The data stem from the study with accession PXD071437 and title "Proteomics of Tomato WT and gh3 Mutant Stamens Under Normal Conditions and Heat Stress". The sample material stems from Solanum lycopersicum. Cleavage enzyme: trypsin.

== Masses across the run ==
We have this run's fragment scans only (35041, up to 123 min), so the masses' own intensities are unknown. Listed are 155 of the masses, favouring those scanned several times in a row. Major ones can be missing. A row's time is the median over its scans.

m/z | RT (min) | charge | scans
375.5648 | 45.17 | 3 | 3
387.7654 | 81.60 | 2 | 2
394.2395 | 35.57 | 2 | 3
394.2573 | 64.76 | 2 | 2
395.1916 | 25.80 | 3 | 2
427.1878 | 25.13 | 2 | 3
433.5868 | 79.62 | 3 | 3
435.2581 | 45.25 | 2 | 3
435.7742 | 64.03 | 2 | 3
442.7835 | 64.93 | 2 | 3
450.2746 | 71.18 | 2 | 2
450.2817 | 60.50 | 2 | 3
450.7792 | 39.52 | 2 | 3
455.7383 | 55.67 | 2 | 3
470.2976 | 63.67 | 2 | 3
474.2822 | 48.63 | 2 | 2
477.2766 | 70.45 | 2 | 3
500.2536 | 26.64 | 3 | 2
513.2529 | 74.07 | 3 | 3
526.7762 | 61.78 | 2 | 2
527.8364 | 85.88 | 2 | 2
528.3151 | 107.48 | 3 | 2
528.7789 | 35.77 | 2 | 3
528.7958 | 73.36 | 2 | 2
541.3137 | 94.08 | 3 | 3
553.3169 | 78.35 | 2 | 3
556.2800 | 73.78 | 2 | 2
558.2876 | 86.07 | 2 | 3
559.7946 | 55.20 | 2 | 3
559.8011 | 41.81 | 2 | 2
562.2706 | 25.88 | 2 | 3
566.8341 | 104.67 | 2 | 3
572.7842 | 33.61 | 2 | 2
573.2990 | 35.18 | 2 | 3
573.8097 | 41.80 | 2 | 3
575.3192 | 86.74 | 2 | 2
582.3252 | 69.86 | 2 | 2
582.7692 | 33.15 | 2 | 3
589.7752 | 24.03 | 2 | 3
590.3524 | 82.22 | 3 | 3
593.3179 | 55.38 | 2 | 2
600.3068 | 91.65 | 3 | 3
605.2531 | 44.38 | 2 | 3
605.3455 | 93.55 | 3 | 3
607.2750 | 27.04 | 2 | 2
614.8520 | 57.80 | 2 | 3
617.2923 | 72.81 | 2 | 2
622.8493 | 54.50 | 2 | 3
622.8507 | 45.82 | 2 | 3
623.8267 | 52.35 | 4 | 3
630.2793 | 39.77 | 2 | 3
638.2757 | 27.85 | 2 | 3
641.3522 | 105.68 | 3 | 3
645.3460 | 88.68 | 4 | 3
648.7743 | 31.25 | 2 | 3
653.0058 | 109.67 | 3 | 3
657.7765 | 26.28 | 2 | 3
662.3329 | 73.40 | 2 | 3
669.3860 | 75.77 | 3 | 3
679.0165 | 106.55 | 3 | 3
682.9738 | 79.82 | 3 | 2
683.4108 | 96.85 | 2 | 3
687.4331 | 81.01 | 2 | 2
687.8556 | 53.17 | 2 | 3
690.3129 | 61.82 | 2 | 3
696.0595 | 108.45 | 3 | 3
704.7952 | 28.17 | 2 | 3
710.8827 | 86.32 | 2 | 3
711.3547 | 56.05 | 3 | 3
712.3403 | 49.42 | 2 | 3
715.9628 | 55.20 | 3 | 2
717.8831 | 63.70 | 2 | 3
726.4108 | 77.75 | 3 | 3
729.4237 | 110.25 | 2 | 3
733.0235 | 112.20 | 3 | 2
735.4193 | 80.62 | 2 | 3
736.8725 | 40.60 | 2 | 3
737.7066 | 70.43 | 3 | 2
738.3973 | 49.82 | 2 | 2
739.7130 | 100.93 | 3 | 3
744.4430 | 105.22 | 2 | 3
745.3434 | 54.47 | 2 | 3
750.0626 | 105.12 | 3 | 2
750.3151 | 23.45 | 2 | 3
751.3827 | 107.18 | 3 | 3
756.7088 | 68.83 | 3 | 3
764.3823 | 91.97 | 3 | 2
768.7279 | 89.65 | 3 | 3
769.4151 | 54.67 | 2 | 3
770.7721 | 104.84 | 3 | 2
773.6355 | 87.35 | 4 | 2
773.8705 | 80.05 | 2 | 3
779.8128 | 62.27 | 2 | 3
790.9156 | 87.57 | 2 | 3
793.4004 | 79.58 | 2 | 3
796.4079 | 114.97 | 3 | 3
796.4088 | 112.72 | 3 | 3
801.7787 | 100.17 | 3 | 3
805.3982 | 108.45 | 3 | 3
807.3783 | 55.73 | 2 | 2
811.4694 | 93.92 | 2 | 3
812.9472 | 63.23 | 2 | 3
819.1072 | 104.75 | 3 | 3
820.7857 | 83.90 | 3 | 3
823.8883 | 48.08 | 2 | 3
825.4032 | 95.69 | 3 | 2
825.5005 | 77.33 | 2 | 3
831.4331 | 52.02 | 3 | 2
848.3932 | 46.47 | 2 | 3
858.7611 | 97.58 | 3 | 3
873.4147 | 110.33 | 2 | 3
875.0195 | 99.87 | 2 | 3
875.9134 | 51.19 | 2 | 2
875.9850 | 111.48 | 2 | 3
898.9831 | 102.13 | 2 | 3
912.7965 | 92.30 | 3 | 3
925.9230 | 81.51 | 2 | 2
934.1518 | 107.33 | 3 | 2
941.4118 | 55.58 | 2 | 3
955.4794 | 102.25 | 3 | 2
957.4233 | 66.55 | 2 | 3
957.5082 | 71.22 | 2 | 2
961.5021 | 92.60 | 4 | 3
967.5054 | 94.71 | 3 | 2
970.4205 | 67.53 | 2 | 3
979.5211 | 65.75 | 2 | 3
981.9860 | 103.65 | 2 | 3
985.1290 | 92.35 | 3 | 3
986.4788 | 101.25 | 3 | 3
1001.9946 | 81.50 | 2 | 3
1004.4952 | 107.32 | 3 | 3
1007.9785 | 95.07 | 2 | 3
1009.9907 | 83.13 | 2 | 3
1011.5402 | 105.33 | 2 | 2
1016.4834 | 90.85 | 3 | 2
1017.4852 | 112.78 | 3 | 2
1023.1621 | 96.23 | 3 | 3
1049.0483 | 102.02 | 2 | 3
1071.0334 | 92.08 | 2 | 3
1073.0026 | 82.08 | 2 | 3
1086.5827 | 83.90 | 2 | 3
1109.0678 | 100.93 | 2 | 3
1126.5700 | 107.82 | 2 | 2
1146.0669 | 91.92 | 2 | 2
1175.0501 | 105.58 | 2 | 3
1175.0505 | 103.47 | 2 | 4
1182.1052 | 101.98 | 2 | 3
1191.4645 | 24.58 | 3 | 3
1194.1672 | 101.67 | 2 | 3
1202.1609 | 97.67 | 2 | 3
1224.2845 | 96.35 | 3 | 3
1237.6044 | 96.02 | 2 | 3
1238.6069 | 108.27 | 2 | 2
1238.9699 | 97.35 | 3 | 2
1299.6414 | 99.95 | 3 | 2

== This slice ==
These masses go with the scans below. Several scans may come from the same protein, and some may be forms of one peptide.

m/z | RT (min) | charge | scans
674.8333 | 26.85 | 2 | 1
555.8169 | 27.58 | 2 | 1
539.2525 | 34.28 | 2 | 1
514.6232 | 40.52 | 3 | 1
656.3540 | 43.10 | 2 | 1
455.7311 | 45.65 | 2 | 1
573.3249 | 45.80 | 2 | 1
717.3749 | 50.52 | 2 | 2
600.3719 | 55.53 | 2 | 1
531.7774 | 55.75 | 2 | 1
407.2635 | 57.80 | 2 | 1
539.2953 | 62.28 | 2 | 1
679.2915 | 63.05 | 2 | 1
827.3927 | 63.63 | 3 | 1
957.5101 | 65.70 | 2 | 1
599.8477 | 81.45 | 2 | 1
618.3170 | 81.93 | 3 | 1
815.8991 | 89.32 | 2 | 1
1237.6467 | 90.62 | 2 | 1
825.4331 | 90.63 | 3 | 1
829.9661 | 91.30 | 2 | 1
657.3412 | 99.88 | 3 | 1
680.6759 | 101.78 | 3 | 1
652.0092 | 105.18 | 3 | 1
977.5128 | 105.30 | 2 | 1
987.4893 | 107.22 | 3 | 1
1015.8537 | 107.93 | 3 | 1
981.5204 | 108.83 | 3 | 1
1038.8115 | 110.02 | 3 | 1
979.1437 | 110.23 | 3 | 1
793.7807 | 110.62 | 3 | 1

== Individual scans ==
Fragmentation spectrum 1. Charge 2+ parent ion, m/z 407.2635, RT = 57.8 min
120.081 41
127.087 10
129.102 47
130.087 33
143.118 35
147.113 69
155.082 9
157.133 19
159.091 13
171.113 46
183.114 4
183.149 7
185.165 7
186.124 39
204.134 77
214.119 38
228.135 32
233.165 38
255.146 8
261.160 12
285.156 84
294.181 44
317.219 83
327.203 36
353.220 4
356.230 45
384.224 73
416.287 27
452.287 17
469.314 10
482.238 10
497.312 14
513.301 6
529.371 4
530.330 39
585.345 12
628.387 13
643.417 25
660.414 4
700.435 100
Matches:
* LGLNVIGK 0.99
From: Acetyl-CoA C-acetyltransferase (A0A3Q7I756)
Interpreted peaks: 129.102 (y1-H2O), 130.087 (y1-NH3), 143.118 (a2), 147.113 (y1), 171.113 (b2), 186.124 (y2-H2O), 204.134 (y2), 214.119 (internal NV), 228.135 (internal LN), 285.156 (internal GLN), 317.219 (y3), 327.203 (internal LNV), 384.224 (internal GLNV), 416.287 (y4), 469.314 (a5), 497.312 (b5), 513.301 (y5-NH3), 530.330 (y5), 643.417 (y6), 700.435 (y7)

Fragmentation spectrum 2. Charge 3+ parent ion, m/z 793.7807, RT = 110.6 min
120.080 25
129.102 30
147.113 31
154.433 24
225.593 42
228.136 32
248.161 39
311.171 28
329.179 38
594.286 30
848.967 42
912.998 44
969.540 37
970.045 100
Matches:
* INTLLQGYSGIRFEILEAITK 0.90
From: Phenylalanine ammonia-lyase (LOC101243656, A0A3Q7IPA2) (or a close relative)
Interpreted peaks: 120.080 (F immonium), 129.102 (y1-H2O), 147.113 (y1), 228.136 (b2), 248.161 (y2), 311.171 (b3-H2O), 329.179 (b3), 848.967 (y15^2+), 912.998 (y16^2+), 969.540 (y17^2+)

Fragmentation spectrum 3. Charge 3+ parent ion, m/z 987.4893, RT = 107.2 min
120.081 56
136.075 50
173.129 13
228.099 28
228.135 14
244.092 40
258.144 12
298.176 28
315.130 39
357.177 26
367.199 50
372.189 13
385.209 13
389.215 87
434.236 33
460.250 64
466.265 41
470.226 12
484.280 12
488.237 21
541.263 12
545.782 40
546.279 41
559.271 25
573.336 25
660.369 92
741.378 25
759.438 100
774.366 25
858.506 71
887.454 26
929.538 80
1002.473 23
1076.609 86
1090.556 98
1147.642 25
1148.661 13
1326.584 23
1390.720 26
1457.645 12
Matches:
* SASLEASQIDYYEINEAFAVVSLANQK 0.99
From: Acetyl-CoA C-acetyltransferase (A0A3Q7I756)
Interpreted peaks: 120.081 (F immonium), 136.075 (Y immonium), 228.099 (b3-H2O), 228.135 (internal IN), 244.092 (internal NE), 258.144 (y2-NH3), 315.130 (internal NEA), 357.177 (internal QID), 372.189 (y3-NH3), 389.215 (y3), 460.250 (y4), 470.226 (b5-H2O), 488.237 (b5), 541.263 (b6-H2O), 559.271 (b6), 573.336 (y5), 660.369 (y6), 759.438 (y7), 774.366 (b8), 858.506 (y8), 887.454 (b9), 929.538 (y9), 1002.473 (b10), 1076.609 (y10), 1147.642 (y11), 1390.720 (y13), 1457.645 (b13)

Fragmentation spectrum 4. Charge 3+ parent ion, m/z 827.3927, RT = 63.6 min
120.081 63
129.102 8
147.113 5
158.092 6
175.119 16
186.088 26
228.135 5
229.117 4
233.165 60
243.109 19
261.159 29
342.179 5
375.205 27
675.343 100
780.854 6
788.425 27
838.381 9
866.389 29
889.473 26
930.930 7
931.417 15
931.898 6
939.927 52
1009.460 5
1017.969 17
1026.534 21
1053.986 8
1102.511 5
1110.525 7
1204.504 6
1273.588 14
Matches:
* FLNAGVFGNGTESC[Carbamidomethyl]HTLPQSSTR 0.99
From: Phenylalanine ammonia-lyase (LOC101243656, A0A3Q7IPA2)
Interpreted peaks: 120.081 (F immonium), 158.092 (y1-NH3), 175.119 (y1), 186.088 (internal NA), 228.135 (internal LN), 233.165 (a2), 243.109 (internal NAG), 261.159 (b2), 342.179 (internal NAGV), 375.205 (b3), 675.343 (y6), 780.854 (y14^2+), 788.425 (y7), 866.389 (y16^2+), 889.473 (y8), 931.417 (y17-NH3^2+), 939.927 (y17^2+), 1009.460 (y19-NH3^2+), 1017.969 (y19^2+), 1026.534 (y9), 1273.588 (y11)

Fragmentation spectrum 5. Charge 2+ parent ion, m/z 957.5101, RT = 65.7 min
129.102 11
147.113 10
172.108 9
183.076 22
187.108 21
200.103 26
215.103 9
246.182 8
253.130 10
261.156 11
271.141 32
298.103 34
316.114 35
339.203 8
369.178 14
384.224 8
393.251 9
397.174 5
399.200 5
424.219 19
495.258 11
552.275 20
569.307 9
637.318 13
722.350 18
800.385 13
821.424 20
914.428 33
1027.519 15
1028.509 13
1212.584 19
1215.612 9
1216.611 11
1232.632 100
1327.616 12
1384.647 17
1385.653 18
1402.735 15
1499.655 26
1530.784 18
Matches:
* QAALGAGLPNTVVC[Carbamidomethyl]TTVNK 0.99
From: Acetyl-CoA C-acetyltransferase (A0A3Q7I756)
Interpreted peaks: 129.102 (y1-H2O), 147.113 (y1), 172.108 (a2), 183.076 (b2-NH3), 200.103 (b2), 253.130 (b3-H2O), 261.156 (y2), 271.141 (b3), 339.203 (internal AGLP), 384.224 (b4), 424.219 (b5-NH3), 495.258 (b6-NH3), 552.275 (b7-NH3), 569.307 (b7), 722.350 (y6), 821.424 (y7), 1215.612 (y11-NH3), 1216.611 (y11-NH3 isotope), 1232.632 (y11), 1402.735 (y13), 1530.784 (y15)
Another precursor seems to contribute: EADVDGDGQINYDEFVK (2+), giving 246.182 (y2), 316.114 (b3), 393.251 (y3), 637.318 (y5), 800.385 (y6), 914.428 (y7), 1212.584 (y10), 1327.616 (y11), 1384.647 (y12)

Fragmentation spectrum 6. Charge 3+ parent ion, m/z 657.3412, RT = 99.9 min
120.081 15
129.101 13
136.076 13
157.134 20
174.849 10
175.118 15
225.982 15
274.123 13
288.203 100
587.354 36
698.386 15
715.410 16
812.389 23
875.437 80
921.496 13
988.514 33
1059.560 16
Matches:
* LM[Oxidation]SSTYLVALC[Carbamidomethyl]QAIDLR 0.65
* IM[Oxidation]SSTYLVALC[Carbamidomethyl]QAIDLR 0.35
From: Phenylalanine ammonia-lyase (LOC101243656, A0A3Q7IPA2) (or a close relative)
Interpreted peaks (top candidate): 136.076 (Y immonium), 175.118 (y1), 274.123 (internal LC[Carbamidomethyl]), 288.203 (y2), 587.354 (y5), 698.386 (y6-NH3), 715.410 (y6), 812.389 (b7), 875.437 (y7), 988.514 (y8), 1059.560 (y9)

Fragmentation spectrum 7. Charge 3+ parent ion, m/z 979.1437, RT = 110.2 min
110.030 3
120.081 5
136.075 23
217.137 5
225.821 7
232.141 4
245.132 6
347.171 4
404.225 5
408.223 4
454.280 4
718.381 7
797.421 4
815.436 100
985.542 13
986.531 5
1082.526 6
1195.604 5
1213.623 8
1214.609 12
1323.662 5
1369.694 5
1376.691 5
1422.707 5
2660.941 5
Matches:
* LMFAQFSELVNDYYNNGLPSNLTAGR as its M+1 isotope 0.85
* none of these 0.15
From: Phenylalanine ammonia-lyase (LOC101243656, A0A3Q7IPA2)
Interpreted peaks: 120.081 (F immonium), 136.075 (Y immonium), 217.137 (a2), 232.141 (y2), 245.132 (b2), 347.171 (internal FAQ), 404.225 (y4), 408.223 (y8^2+), 718.381 (y7), 797.421 (y8-H2O), 815.436 (y8), 985.542 (y10), 1213.623 (y12), 1376.691 (y13)

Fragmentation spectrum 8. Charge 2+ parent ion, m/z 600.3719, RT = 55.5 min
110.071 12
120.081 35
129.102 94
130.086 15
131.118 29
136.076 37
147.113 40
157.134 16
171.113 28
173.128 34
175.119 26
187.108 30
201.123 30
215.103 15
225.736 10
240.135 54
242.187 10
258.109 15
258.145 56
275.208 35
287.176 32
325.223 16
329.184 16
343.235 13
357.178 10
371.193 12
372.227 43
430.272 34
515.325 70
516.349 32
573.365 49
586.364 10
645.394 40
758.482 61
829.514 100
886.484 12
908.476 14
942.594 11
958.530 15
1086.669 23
Matches:
* LGSIAIEGALKK 0.99
From: Acetyl-CoA C-acetyltransferase (A0A3Q7I756)
Interpreted peaks: 129.102 (y1-H2O), 130.086 (y1-NH3), 147.113 (y1), 171.113 (b2), 173.128 (internal SI-CO), 201.123 (internal SI), 240.135 (b3-H2O), 242.187 (internal LK), 258.109 (internal EGA), 258.145 (b3), 275.208 (y2), 329.184 (internal GSIA), 371.193 (internal AIEG), 515.325 (y10^2+), 516.349 (y5), 645.394 (y6), 758.482 (y7), 829.514 (y8), 942.594 (y9)

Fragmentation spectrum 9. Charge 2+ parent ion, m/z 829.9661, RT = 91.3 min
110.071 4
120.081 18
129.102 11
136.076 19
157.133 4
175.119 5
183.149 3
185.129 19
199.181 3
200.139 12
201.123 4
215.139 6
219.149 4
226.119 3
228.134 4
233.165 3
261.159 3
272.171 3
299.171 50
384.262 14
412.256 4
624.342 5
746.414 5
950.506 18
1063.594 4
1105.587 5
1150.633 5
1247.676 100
Matches:
* LANIPSLGFGALVSSGR 0.99
From: Protein transport protein SEC23 (LOC101250628, A0A3Q7EI53)
Interpreted peaks: 120.081 (F immonium), 157.133 (a2), 175.119 (y1), 185.129 (b2), 200.139 (internal NI-CO), 201.123 (internal SL), 228.134 (internal NI), 299.171 (b3), 384.262 (a4), 412.256 (b4), 624.342 (y13^2+), 746.414 (y8), 950.506 (y10), 1063.594 (y11), 1150.633 (y12), 1247.676 (y13)

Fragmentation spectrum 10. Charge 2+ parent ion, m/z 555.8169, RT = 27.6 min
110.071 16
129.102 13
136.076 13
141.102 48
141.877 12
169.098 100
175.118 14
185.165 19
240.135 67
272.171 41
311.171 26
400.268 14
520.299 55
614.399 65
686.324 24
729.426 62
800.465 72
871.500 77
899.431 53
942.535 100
Matches:
* APAAADTIKPR 0.99
From: Acetyl-CoA C-acetyltransferase (A0A3Q7I756)
Interpreted peaks: 141.102 (a2), 169.098 (b2), 175.118 (y1), 240.135 (b3), 272.171 (y2), 311.171 (b4), 400.268 (y3), 520.299 (y10^2+), 614.399 (y5), 729.426 (y6), 800.465 (y7), 871.500 (y8), 942.535 (y9)

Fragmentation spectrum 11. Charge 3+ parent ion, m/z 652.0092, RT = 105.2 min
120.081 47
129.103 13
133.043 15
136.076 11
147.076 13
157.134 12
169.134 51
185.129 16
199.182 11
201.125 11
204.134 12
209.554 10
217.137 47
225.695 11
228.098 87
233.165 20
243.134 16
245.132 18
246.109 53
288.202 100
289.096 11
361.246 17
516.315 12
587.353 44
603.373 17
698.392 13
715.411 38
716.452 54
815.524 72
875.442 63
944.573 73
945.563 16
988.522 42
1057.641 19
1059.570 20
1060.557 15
Matches:
* LMSSTYLVALC[Carbamidomethyl]QAIDLR 0.65
* IMSSTYLVALC[Carbamidomethyl]QAIDLR 0.35
From: Phenylalanine ammonia-lyase (LOC101243656, A0A3Q7IPA2) (or a close relative)
Interpreted peaks (top candidate): 133.043 (C(cam) immonium), 136.076 (Y immonium), 217.137 (a2), 245.132 (b2), 288.202 (y2), 516.315 (y4), 587.353 (y5), 698.392 (y6-NH3), 715.411 (y6), 875.442 (y7), 988.522 (y8), 1059.570 (y9)

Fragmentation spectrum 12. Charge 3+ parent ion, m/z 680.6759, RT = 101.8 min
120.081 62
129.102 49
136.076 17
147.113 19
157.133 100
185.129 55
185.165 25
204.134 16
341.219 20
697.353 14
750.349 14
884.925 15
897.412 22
Matches:
* ALSPGEVFDKVFTAMNEGK 0.90
From: a variant or close relative of Phenylalanine ammonia-lyase (LOC101243656, A0A3Q7IPA2)
Interpreted peaks: 120.081 (F immonium), 129.102 (y1-H2O), 147.113 (y1), 157.133 (a2), 185.129 (b2), 204.134 (y2), 750.349 (y7), 884.925 (y16^2+), 897.412 (y8)

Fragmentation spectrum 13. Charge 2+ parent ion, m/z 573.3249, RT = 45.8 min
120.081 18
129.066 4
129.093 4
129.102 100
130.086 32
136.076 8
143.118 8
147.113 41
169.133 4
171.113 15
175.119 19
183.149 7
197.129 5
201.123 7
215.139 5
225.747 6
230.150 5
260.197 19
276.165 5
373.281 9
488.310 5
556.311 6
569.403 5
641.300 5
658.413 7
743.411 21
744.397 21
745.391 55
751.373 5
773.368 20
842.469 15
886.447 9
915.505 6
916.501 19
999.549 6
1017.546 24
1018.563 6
Matches:
* KTEEAVDILK 0.99
From: a variant or close relative of Phenylalanine ammonia-lyase (LOC101243656, A0A3Q7IPA2)
Interpreted peaks: 129.102 (y1-H2O), 130.086 (y1-NH3), 147.113 (y1), 230.150 (b2), 260.197 (y2), 373.281 (y3), 488.310 (y4), 658.413 (y6), 773.368 (b7), 886.447 (b8), 916.501 (y8), 999.549 (b9), 1017.546 (y9)

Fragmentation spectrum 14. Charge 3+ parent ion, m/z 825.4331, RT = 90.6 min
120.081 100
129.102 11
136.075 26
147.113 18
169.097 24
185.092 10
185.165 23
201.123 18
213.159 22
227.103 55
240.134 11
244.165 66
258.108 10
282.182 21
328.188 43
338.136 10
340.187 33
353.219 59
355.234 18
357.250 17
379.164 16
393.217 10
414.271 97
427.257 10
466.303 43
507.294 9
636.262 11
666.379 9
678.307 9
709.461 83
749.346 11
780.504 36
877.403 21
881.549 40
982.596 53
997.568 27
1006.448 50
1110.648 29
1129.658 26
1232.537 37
Matches:
* ISGYADAAQEPELFTTAPALAIPK 0.99
From: Acetyl-CoA C-acetyltransferase (A0A3Q7I756)
Interpreted peaks: 120.081 (F immonium), 129.102 (y1-H2O), 136.075 (Y immonium), 147.113 (y1), 169.097 (internal AP), 201.123 (b2), 227.103 (internal EP), 240.134 (b3-H2O), 244.165 (y2), 258.108 (internal QE), 282.182 (internal PAL), 340.187 (internal PEL), 353.219 (internal APAL), 355.234 (y7^2+), 357.250 (y3), 379.164 (internal SGYA), 466.303 (internal PALAI), 678.307 (b7), 709.461 (y7), 749.346 (b8), 780.504 (y8), 877.403 (b9), 881.549 (y9), 982.596 (y10), 1006.448 (b10), 1129.658 (y11), 1232.537 (b12)
Another precursor seems to contribute: IVDVLIEQNIVPGIK (2+), giving 213.159 (b2), 328.188 (b3), 414.271 (y4), 427.257 (b4), 997.568 (y9), 1110.648 (y10)

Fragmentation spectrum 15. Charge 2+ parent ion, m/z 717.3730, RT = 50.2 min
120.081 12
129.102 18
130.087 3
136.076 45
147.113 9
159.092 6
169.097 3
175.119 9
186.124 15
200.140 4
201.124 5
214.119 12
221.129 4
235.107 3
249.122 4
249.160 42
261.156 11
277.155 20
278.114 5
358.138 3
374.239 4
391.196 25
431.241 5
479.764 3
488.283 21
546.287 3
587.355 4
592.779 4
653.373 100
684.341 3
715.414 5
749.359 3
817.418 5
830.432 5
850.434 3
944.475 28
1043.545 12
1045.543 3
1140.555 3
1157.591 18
Matches:
* LYNVNDQVNLNK 0.99
From: Ubiquinol-cytochrome c chaperone domain-containing protein (LOC101250414, A0A3Q7GRB2)
Interpreted peaks: 129.102 (y1-H2O), 130.087 (y1-NH3), 136.076 (Y immonium), 147.113 (y1), 186.124 (internal NV-CO), 214.119 (internal NV), 249.160 (a2), 261.156 (y2), 277.155 (b2), 278.114 (internal YN), 358.138 (internal NDQ), 374.239 (y3), 391.196 (b3), 488.283 (y4), 587.355 (y5), 715.414 (y6), 830.432 (y7), 944.475 (y8), 1043.545 (y9), 1140.555 (y10-NH3), 1157.591 (y10)

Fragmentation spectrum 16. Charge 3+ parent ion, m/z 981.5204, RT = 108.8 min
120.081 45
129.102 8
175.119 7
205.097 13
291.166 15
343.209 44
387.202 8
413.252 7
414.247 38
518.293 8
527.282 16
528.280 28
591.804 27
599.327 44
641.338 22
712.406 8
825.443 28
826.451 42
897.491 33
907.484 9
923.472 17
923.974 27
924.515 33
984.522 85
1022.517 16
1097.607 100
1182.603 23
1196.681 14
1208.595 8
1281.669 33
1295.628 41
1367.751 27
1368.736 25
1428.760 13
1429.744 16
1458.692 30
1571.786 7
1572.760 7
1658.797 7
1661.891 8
Matches:
* KANVDPSLVEEVFFGNVLSANLGQAPAR 0.99
From: Acetyl-CoA C-acetyltransferase (A0A3Q7I756)
Interpreted peaks: 120.081 (F immonium), 175.119 (y1), 205.097 (internal FG), 343.209 (y3), 413.252 (b4), 414.247 (y4), 527.282 (b10^2+), 528.280 (b5), 591.804 (b11^2+), 599.327 (y6), 641.338 (b12^2+), 712.406 (y7), 825.443 (b8), 826.451 (y8), 897.491 (y9), 907.484 (b9-NH3), 923.472 (b17^2+), 923.974 (b17^2+ isotope), 924.515 (b9), 984.522 (y10), 1097.607 (y11), 1182.603 (b11), 1196.681 (y12), 1281.669 (b12), 1367.751 (y14), 1661.891 (y16)

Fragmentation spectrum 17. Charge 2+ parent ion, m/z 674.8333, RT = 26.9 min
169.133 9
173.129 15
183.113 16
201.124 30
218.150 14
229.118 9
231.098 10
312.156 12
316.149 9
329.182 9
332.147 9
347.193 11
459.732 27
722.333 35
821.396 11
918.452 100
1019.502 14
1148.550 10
Matches:
* VTETPVGSDSSAAK 0.90
From: J domain-containing protein (A0A3Q7FTP6)
Interpreted peaks: 173.129 (a2), 183.113 (b2-H2O), 201.124 (b2), 218.150 (y2), 231.098 (internal TE), 312.156 (b3-H2O), 332.147 (internal TET), 459.732 (y10^2+), 722.333 (y8), 821.396 (y9), 918.452 (y10), 1019.502 (y11), 1148.550 (y12)

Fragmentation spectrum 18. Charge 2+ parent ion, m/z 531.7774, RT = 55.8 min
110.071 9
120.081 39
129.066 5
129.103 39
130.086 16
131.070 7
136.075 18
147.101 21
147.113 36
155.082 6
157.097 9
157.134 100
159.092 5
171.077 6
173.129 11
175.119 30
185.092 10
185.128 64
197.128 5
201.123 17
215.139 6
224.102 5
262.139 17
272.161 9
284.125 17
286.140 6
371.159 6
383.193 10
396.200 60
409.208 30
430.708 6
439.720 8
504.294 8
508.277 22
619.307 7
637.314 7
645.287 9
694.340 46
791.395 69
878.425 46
Against scan 12, this peptide measures about 977.47 Da lighter. The peaks in common include that scan's b2 and y1. Shifted by that mass, divided by the ion's charge: scan 12's y16^2+ to 396.200 (y7^2+ here).
Matches:
* ALSPGEVFDK 0.99
From: a variant or close relative of Phenylalanine ammonia-lyase (LOC101243656, A0A3Q7IPA2)
Interpreted peaks: 120.081 (F immonium), 129.103 (y1-H2O), 130.086 (y1-NH3), 147.113 (y1), 155.082 (internal PG), 157.097 (internal SP-CO), 157.134 (a2), 173.129 (internal LS-CO), 185.092 (internal SP), 185.128 (b2), 201.123 (internal LS), 262.139 (y2), 272.161 (b3), 284.125 (internal PGE), 286.140 (internal GEV), 383.193 (internal PGEV), 396.200 (y7^2+), 409.208 (y3), 430.708 (y8-H2O^2+), 439.720 (y8^2+), 508.277 (y4), 619.307 (y5-H2O), 637.314 (y5), 645.287 (internal PGEVFD), 694.340 (y6), 791.395 (y7), 878.425 (y8)

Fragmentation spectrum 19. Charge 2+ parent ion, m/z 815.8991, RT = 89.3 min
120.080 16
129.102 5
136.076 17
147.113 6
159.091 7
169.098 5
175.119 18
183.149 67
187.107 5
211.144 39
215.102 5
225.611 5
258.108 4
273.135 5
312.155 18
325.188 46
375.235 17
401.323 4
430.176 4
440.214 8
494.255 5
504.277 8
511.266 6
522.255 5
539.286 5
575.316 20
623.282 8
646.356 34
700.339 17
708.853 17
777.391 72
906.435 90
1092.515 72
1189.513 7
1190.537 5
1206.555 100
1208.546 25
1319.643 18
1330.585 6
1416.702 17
Matches:
* VDPLNWEMAAESLR 0.99
From: Phenylalanine ammonia-lyase (LOC101243656, A0A3Q7IPA2)
Interpreted peaks: 159.091 (W immonium), 175.119 (y1), 183.149 (internal PL-CO), 187.107 (a2), 211.144 (internal PL), 215.102 (b2), 312.155 (b3), 325.188 (internal PLN), 375.235 (y3), 430.176 (internal NWE), 440.214 (internal DPLN), 504.277 (y4), 511.266 (internal PLNW), 522.255 (b5-NH3), 539.286 (b5), 575.316 (y5), 646.356 (y6), 700.339 (y12-NH3^2+), 708.853 (y12^2+), 777.391 (y7), 906.435 (y8), 1092.515 (y9), 1206.555 (y10), 1319.643 (y11), 1416.702 (y12)

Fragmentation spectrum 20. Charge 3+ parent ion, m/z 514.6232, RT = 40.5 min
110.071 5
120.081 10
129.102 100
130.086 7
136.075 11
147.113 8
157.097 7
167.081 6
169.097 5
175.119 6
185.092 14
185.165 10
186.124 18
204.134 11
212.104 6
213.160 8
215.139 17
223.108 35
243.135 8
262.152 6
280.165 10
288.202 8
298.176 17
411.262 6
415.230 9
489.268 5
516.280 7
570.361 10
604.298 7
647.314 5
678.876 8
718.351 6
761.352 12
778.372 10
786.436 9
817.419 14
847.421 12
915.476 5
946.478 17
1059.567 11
Matches:
* GKPSIIVDKDDGLGK 0.99
From: Acetyl-CoA C-acetyltransferase (A0A3Q7I756)
Interpreted peaks: 129.102 (y1-H2O), 130.086 (y1-NH3), 147.113 (y1), 169.097 (b2-NH3), 186.124 (b2), 204.134 (y2), 280.165 (internal PSI-H2O), 298.176 (internal PSI), 411.262 (internal PSII), 489.268 (y5), 604.298 (y6), 678.876 (y13^2+), 847.421 (y8), 946.478 (y9), 1059.567 (y10)

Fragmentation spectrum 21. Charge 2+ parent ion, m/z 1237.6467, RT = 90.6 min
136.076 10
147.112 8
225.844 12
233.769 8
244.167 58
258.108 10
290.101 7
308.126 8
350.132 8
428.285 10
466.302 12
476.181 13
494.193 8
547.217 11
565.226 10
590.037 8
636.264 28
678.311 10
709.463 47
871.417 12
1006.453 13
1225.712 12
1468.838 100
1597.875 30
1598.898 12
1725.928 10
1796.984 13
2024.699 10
The same neutral mass as scan 14, at another charge and at about the same time. The peaks in common include that scan's b7, b10, y1, y2 and y7.
Matches:
* ISGYADAAQEPELFTTAPALAIPK 0.90
From: Acetyl-CoA C-acetyltransferase (A0A3Q7I756)
Interpreted peaks: 136.076 (Y immonium), 147.112 (y1), 244.167 (y2), 258.108 (internal QE), 308.126 (internal SGY), 350.132 (internal YAD), 428.285 (y4), 466.302 (internal PALAI), 678.311 (b7), 709.463 (y7), 1006.453 (b10), 1225.712 (y12-NH3), 1468.838 (y14), 1597.875 (y15), 1725.928 (y16), 1796.984 (y17)

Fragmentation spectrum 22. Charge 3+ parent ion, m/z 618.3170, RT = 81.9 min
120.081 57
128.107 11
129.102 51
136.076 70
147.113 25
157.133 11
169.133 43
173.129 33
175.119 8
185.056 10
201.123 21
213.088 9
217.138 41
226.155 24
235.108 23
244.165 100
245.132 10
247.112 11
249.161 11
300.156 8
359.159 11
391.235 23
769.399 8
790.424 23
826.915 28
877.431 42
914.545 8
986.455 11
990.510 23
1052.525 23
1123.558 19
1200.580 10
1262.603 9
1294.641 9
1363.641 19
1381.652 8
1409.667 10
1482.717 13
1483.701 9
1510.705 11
Matches:
* VTDEVRDELELYFPK 0.90
From: Acyl-[acyl-carrier-protein] hydrolase (LOC101249278, A0A3Q7HYD5)
Interpreted peaks: 120.081 (F immonium), 129.102 (y1-H2O), 136.076 (Y immonium), 147.113 (y1), 173.129 (a2), 201.123 (b2), 226.155 (y2-H2O), 244.165 (y2), 391.235 (y3), 769.399 (y12^2+), 826.915 (y13^2+), 877.431 (y14^2+)

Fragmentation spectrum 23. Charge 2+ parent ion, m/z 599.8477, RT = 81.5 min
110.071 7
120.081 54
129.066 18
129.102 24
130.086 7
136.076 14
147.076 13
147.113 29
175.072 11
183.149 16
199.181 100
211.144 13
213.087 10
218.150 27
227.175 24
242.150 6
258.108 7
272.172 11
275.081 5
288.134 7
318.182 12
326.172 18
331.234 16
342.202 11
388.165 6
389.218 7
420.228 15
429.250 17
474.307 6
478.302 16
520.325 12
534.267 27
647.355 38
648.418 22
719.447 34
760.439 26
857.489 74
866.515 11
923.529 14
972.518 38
Matches:
* LIDPLLNC[Carbamidomethyl]LK 0.99
From: a variant or close relative of Phenylalanine ammonia-lyase (LOC101243656, A0A3Q7IPA2)
Interpreted peaks: 129.102 (y1-H2O), 130.086 (y1-NH3), 147.113 (y1), 183.149 (internal PL-CO), 199.181 (a2), 211.144 (internal PL), 213.087 (internal DP), 227.175 (b2), 275.081 (internal NC[Carbamidomethyl]), 326.172 (internal IDP), 342.202 (b3), 388.165 (internal LNC[Carbamidomethyl]), 420.228 (y3), 429.250 (y7^2+), 534.267 (y4), 647.355 (y5), 760.439 (y6), 857.489 (y7), 972.518 (y8)
Another precursor seems to contribute: SSTGFAGIFLAK (2+), giving 175.072 (b2), 218.150 (y2), 331.234 (y3), 478.302 (y4), 719.447 (y7), 866.515 (y8), 923.529 (y9)

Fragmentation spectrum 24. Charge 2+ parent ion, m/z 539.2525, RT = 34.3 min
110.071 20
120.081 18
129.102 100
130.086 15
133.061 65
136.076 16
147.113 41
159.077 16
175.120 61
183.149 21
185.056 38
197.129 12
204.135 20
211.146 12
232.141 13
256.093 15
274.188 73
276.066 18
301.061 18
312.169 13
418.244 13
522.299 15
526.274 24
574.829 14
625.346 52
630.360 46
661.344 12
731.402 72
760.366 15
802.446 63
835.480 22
Matches:
* DC[Carbamidomethyl]ATGEVIGR 0.99
From: Acyl-[acyl-carrier-protein] hydrolase (LOC101249278, A0A3Q7HYD5)
Interpreted peaks: 175.120 (y1), 232.141 (y2), 276.066 (b2), 630.360 (y6), 731.402 (y7), 802.446 (y8)

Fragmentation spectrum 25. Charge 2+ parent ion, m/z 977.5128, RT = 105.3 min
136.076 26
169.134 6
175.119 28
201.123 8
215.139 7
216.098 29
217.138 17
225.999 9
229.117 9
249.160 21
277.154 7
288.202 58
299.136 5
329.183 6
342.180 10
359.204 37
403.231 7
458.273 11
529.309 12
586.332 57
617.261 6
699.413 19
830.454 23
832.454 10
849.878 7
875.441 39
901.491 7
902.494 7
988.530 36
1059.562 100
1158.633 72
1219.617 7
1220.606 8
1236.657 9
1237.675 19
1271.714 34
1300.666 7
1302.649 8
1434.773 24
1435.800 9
Matches:
* LMSSTYLVALC[Carbamidomethyl]QAIDLR 0.65
* IMSSTYLVALC[Carbamidomethyl]QAIDLR 0.35
From: Phenylalanine ammonia-lyase (LOC101243656, A0A3Q7IPA2) (or a close relative)
Interpreted peaks (top candidate): 136.076 (Y immonium), 175.119 (y1), 201.123 (internal ID-CO), 217.138 (a2), 229.117 (internal ID), 249.160 (internal YL-CO), 277.154 (internal YL), 288.202 (y2), 403.231 (y3), 875.441 (y7), 988.530 (y8), 1059.562 (y9), 1158.633 (y10), 1271.714 (y11), 1434.773 (y12)

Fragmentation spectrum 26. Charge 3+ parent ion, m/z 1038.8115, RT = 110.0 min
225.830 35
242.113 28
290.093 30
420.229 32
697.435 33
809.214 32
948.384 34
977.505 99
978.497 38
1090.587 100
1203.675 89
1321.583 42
Matches:
* SPGEEC[Carbamidomethyl]DKVFTAMC[Carbamidomethyl]NGQIIDSLLEC[Carbamidomethyl]LK 0.60
* none of these 0.40
From: Phenylalanine ammonia-lyase (LOC101243656, A0A3Q7IPA2), if the peptide is right
Interpreted peaks: 242.113 (b3), 420.229 (y3), 977.505 (y8), 1090.587 (y9), 1203.675 (y10), 1321.583 (b12)

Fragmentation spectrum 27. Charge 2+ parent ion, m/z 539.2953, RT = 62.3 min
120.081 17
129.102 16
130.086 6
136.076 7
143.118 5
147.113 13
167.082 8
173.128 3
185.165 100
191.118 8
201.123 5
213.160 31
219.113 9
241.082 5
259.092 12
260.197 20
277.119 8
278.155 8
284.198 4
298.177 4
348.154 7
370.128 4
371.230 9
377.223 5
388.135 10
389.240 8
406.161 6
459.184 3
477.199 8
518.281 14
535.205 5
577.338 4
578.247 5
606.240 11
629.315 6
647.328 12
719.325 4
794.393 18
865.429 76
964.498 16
Matches:
* IVAFEEELK 0.99
From: Phenylalanine ammonia-lyase (LOC101243656, A0A3Q7IPA2)
Interpreted peaks: 120.081 (F immonium), 129.102 (y1-H2O), 130.086 (y1-NH3), 147.113 (y1), 185.165 (a2), 191.118 (internal AF-CO), 213.160 (b2), 219.113 (internal AF), 241.082 (internal EE-H2O), 259.092 (internal EE), 260.197 (y2), 277.119 (internal FE), 284.198 (b3), 348.154 (internal AFE), 370.128 (internal EEE-H2O), 371.230 (y3-H2O), 388.135 (internal EEE), 389.240 (y3), 406.161 (internal FEE), 477.199 (internal AFEE), 518.281 (y4), 535.205 (internal FEEE), 629.315 (y5-H2O), 647.328 (y5), 794.393 (y6), 865.429 (y7), 964.498 (y8)

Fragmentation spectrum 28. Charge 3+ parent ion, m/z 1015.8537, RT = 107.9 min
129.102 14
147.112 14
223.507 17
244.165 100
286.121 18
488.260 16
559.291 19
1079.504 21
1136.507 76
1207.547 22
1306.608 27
Matches:
* ATMLAAQSIQLGINEVVVAGGMESMSNVPK 0.90
From: Acetyl-CoA C-acetyltransferase (A0A3Q7I756)
Interpreted peaks: 129.102 (y1-H2O), 147.112 (y1), 244.165 (y2), 286.121 (b3-H2O), 488.260 (b5), 559.291 (b6), 1079.504 (y10), 1136.507 (y11), 1207.547 (y12), 1306.608 (y13)

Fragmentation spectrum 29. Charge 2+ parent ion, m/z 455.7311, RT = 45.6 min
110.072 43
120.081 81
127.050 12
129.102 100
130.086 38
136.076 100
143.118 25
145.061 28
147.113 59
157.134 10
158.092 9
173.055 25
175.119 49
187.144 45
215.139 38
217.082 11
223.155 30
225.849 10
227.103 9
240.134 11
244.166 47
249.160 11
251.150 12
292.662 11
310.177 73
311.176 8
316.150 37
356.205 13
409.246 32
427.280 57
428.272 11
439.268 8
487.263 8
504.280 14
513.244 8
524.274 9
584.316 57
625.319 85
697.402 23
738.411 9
Matches:
* DGLTDVYK 0.95
From: Acetyl-CoA C-acetyltransferase (A0A3Q7I756)
Interpreted peaks: 129.102 (y1-H2O), 130.086 (y1-NH3), 136.076 (Y immonium), 145.061 (a2), 147.113 (y1), 173.055 (b2), 310.177 (y2), 316.150 (internal TDV), 409.246 (y3), 524.274 (y4), 625.319 (y5), 738.411 (y6)

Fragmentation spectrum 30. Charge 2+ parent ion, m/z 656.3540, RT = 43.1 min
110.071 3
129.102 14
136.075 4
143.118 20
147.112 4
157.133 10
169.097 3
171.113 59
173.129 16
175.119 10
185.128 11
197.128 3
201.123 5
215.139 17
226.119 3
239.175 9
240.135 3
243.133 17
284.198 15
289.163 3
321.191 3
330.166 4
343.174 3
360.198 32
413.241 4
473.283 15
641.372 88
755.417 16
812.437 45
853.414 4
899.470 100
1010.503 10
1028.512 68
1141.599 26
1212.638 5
Matches:
* VALESGNPAIANR 0.99
From: Phenylalanine ammonia-lyase (LOC101243656, A0A3Q7IPA2)
Interpreted peaks: 143.118 (a2), 157.133 (internal AL-CO), 169.097 (internal PA), 171.113 (b2), 175.119 (y1), 185.128 (internal AL), 215.139 (internal LE-CO), 243.133 (internal LE), 284.198 (b3), 289.163 (y2), 321.191 (y6^2+), 330.166 (internal LES), 343.174 (y3-NH3), 360.198 (y3), 413.241 (b4), 473.283 (y4), 641.372 (y6), 755.417 (y7), 812.437 (y8), 899.470 (y9), 1010.503 (y10-H2O), 1028.512 (y10), 1141.599 (y11), 1212.638 (y12)

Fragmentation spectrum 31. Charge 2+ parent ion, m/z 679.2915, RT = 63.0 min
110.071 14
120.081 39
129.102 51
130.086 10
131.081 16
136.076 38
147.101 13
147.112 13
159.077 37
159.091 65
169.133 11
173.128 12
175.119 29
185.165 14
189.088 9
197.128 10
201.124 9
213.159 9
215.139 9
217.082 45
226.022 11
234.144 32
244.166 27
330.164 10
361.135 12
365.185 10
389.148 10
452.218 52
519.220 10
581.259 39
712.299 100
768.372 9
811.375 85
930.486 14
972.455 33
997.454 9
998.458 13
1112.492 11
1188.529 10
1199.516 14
Matches:
* ASSDWVMESMSK 0.99
From: Phenylalanine ammonia-lyase (LOC101243656, A0A3Q7IPA2)
Interpreted peaks: 129.102 (y1-H2O), 130.086 (y1-NH3), 131.081 (a2), 147.112 (y1), 159.077 (b2), 159.091 (W immonium), 189.088 (internal ES-CO), 217.082 (internal ES), 234.144 (y2), 361.135 (b4), 365.185 (y3), 389.148 (internal SDW), 452.218 (y4), 581.259 (y5), 712.299 (y6), 811.375 (y7), 997.454 (y8), 1112.492 (y9), 1199.516 (y10)

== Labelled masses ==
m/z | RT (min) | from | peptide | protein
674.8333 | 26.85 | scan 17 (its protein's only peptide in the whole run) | VTETPVGSDSSAAK | J domain-containing protein (A0A3Q7FTP6) (rests on one peptide)
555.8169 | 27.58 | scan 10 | APAAADTIKPR | Acetyl-CoA C-acetyltransferase (A0A3Q7I756)
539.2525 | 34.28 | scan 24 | DC[Carbamidomethyl]ATGEVIGR | Acyl-[acyl-carrier-protein] hydrolase (A0A3Q7HYD5)
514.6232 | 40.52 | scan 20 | GKPSIIVDKDDGLGK | Acetyl-CoA C-acetyltransferase (A0A3Q7I756)
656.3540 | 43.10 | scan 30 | VALESGNPAIANR | Phenylalanine ammonia-lyase (A0A3Q7IPA2)
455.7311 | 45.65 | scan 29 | DGLTDVYK | Acetyl-CoA C-acetyltransferase (A0A3Q7I756)
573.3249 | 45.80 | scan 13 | KTEEAVDILK | a variant or close relative of Phenylalanine ammonia-lyase (A0A3Q7IPA2)
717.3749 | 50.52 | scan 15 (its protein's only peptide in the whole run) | LYNVNDQVNLNK | Ubiquinol-cytochrome c chaperone domain-containing protein (A0A3Q7GRB2) (rests on one peptide)
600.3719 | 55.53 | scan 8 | LGSIAIEGALKK | Acetyl-CoA C-acetyltransferase (A0A3Q7I756)
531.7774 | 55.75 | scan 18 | ALSPGEVFDK | a variant or close relative of Phenylalanine ammonia-lyase (A0A3Q7IPA2)
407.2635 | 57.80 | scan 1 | LGLNVIGK | Acetyl-CoA C-acetyltransferase (A0A3Q7I756)
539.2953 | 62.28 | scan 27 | IVAFEEELK | Phenylalanine ammonia-lyase (A0A3Q7IPA2)
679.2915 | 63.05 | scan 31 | ASSDWVMESMSK | Phenylalanine ammonia-lyase (A0A3Q7IPA2)
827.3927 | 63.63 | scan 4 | FLNAGVFGNGTESC[Carbamidomethyl]HTLPQSSTR | Phenylalanine ammonia-lyase (A0A3Q7IPA2)
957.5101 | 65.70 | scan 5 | QAALGAGLPNTVVC[Carbamidomethyl]TTVNK | Acetyl-CoA C-acetyltransferase (A0A3Q7I756)
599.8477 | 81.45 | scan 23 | LIDPLLNC[Carbamidomethyl]LK | a variant or close relative of Phenylalanine ammonia-lyase (A0A3Q7IPA2)
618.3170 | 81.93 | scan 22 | VTDEVRDELELYFPK | Acyl-[acyl-carrier-protein] hydrolase (A0A3Q7HYD5)
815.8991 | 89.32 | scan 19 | VDPLNWEMAAESLR | Phenylalanine ammonia-lyase (A0A3Q7IPA2)
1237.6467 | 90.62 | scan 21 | ISGYADAAQEPELFTTAPALAIPK | Acetyl-CoA C-acetyltransferase (A0A3Q7I756)
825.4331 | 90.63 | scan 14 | ISGYADAAQEPELFTTAPALAIPK | Acetyl-CoA C-acetyltransferase (A0A3Q7I756)
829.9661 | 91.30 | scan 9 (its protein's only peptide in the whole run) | LANIPSLGFGALVSSGR | Protein transport protein SEC23 (A0A3Q7EI53) (rests on one peptide)
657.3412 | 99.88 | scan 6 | LM[Oxidation]SSTYLVALC[Carbamidomethyl]QAIDLR (I or L uncertain) | Phenylalanine ammonia-lyase (A0A3Q7IPA2) (or a close relative)
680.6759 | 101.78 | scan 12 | ALSPGEVFDKVFTAMNEGK | a variant or close relative of Phenylalanine ammonia-lyase (A0A3Q7IPA2)
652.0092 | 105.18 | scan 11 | LMSSTYLVALC[Carbamidomethyl]QAIDLR (I or L uncertain) | Phenylalanine ammonia-lyase (A0A3Q7IPA2) (or a close relative)
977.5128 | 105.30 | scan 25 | LMSSTYLVALC[Carbamidomethyl]QAIDLR (I or L uncertain) | Phenylalanine ammonia-lyase (A0A3Q7IPA2) (or a close relative)
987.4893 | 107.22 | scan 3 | SASLEASQIDYYEINEAFAVVSLANQK | Acetyl-CoA C-acetyltransferase (A0A3Q7I756)
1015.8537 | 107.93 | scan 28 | ATMLAAQSIQLGINEVVVAGGMESMSNVPK | Acetyl-CoA C-acetyltransferase (A0A3Q7I756)
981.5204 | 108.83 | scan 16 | KANVDPSLVEEVFFGNVLSANLGQAPAR | Acetyl-CoA C-acetyltransferase (A0A3Q7I756)
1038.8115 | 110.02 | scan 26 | SPGEEC[Carbamidomethyl]DKVFTAMC[Carbamidomethyl]NGQIIDSLLEC[Carbamidomethyl]LK (uncertain) | Phenylalanine ammonia-lyase (A0A3Q7IPA2), if the peptide is right
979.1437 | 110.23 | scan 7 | LMFAQFSELVNDYYNNGLPSNLTAGR as its M+1 isotope | Phenylalanine ammonia-lyase (A0A3Q7IPA2)
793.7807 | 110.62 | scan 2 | INTLLQGYSGIRFEILEAITK | Phenylalanine ammonia-lyase (A0A3Q7IPA2) (or a close relative)

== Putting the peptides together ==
- Scans 1, 3, 5, 8, 10, 14, 16, 20, 21, 28 and 29: 10 peptides of Acetyl-CoA C-acetyltransferase (A0A3Q7I756). These scans cover residues 2-12, 39-96, 104-133, 156-163, 219-233, 279-310 and 314-340 of its 444 residues.
- Scans 2, 4, 6, 7, 11, 12, 13, 18, 19, 23, 25, 27, 30 and 31: 12 peptides of Phenylalanine ammonia-lyase (LOC101243656, A0A3Q7IPA2) or of its close relatives. Scan 26 may belong here too.
- Scans 22 and 24: 2 peptides of Acyl-[acyl-carrier-protein] hydrolase (LOC101249278, A0A3Q7HYD5). These scans cover residues 183-192 and 210-224 of its 369 residues.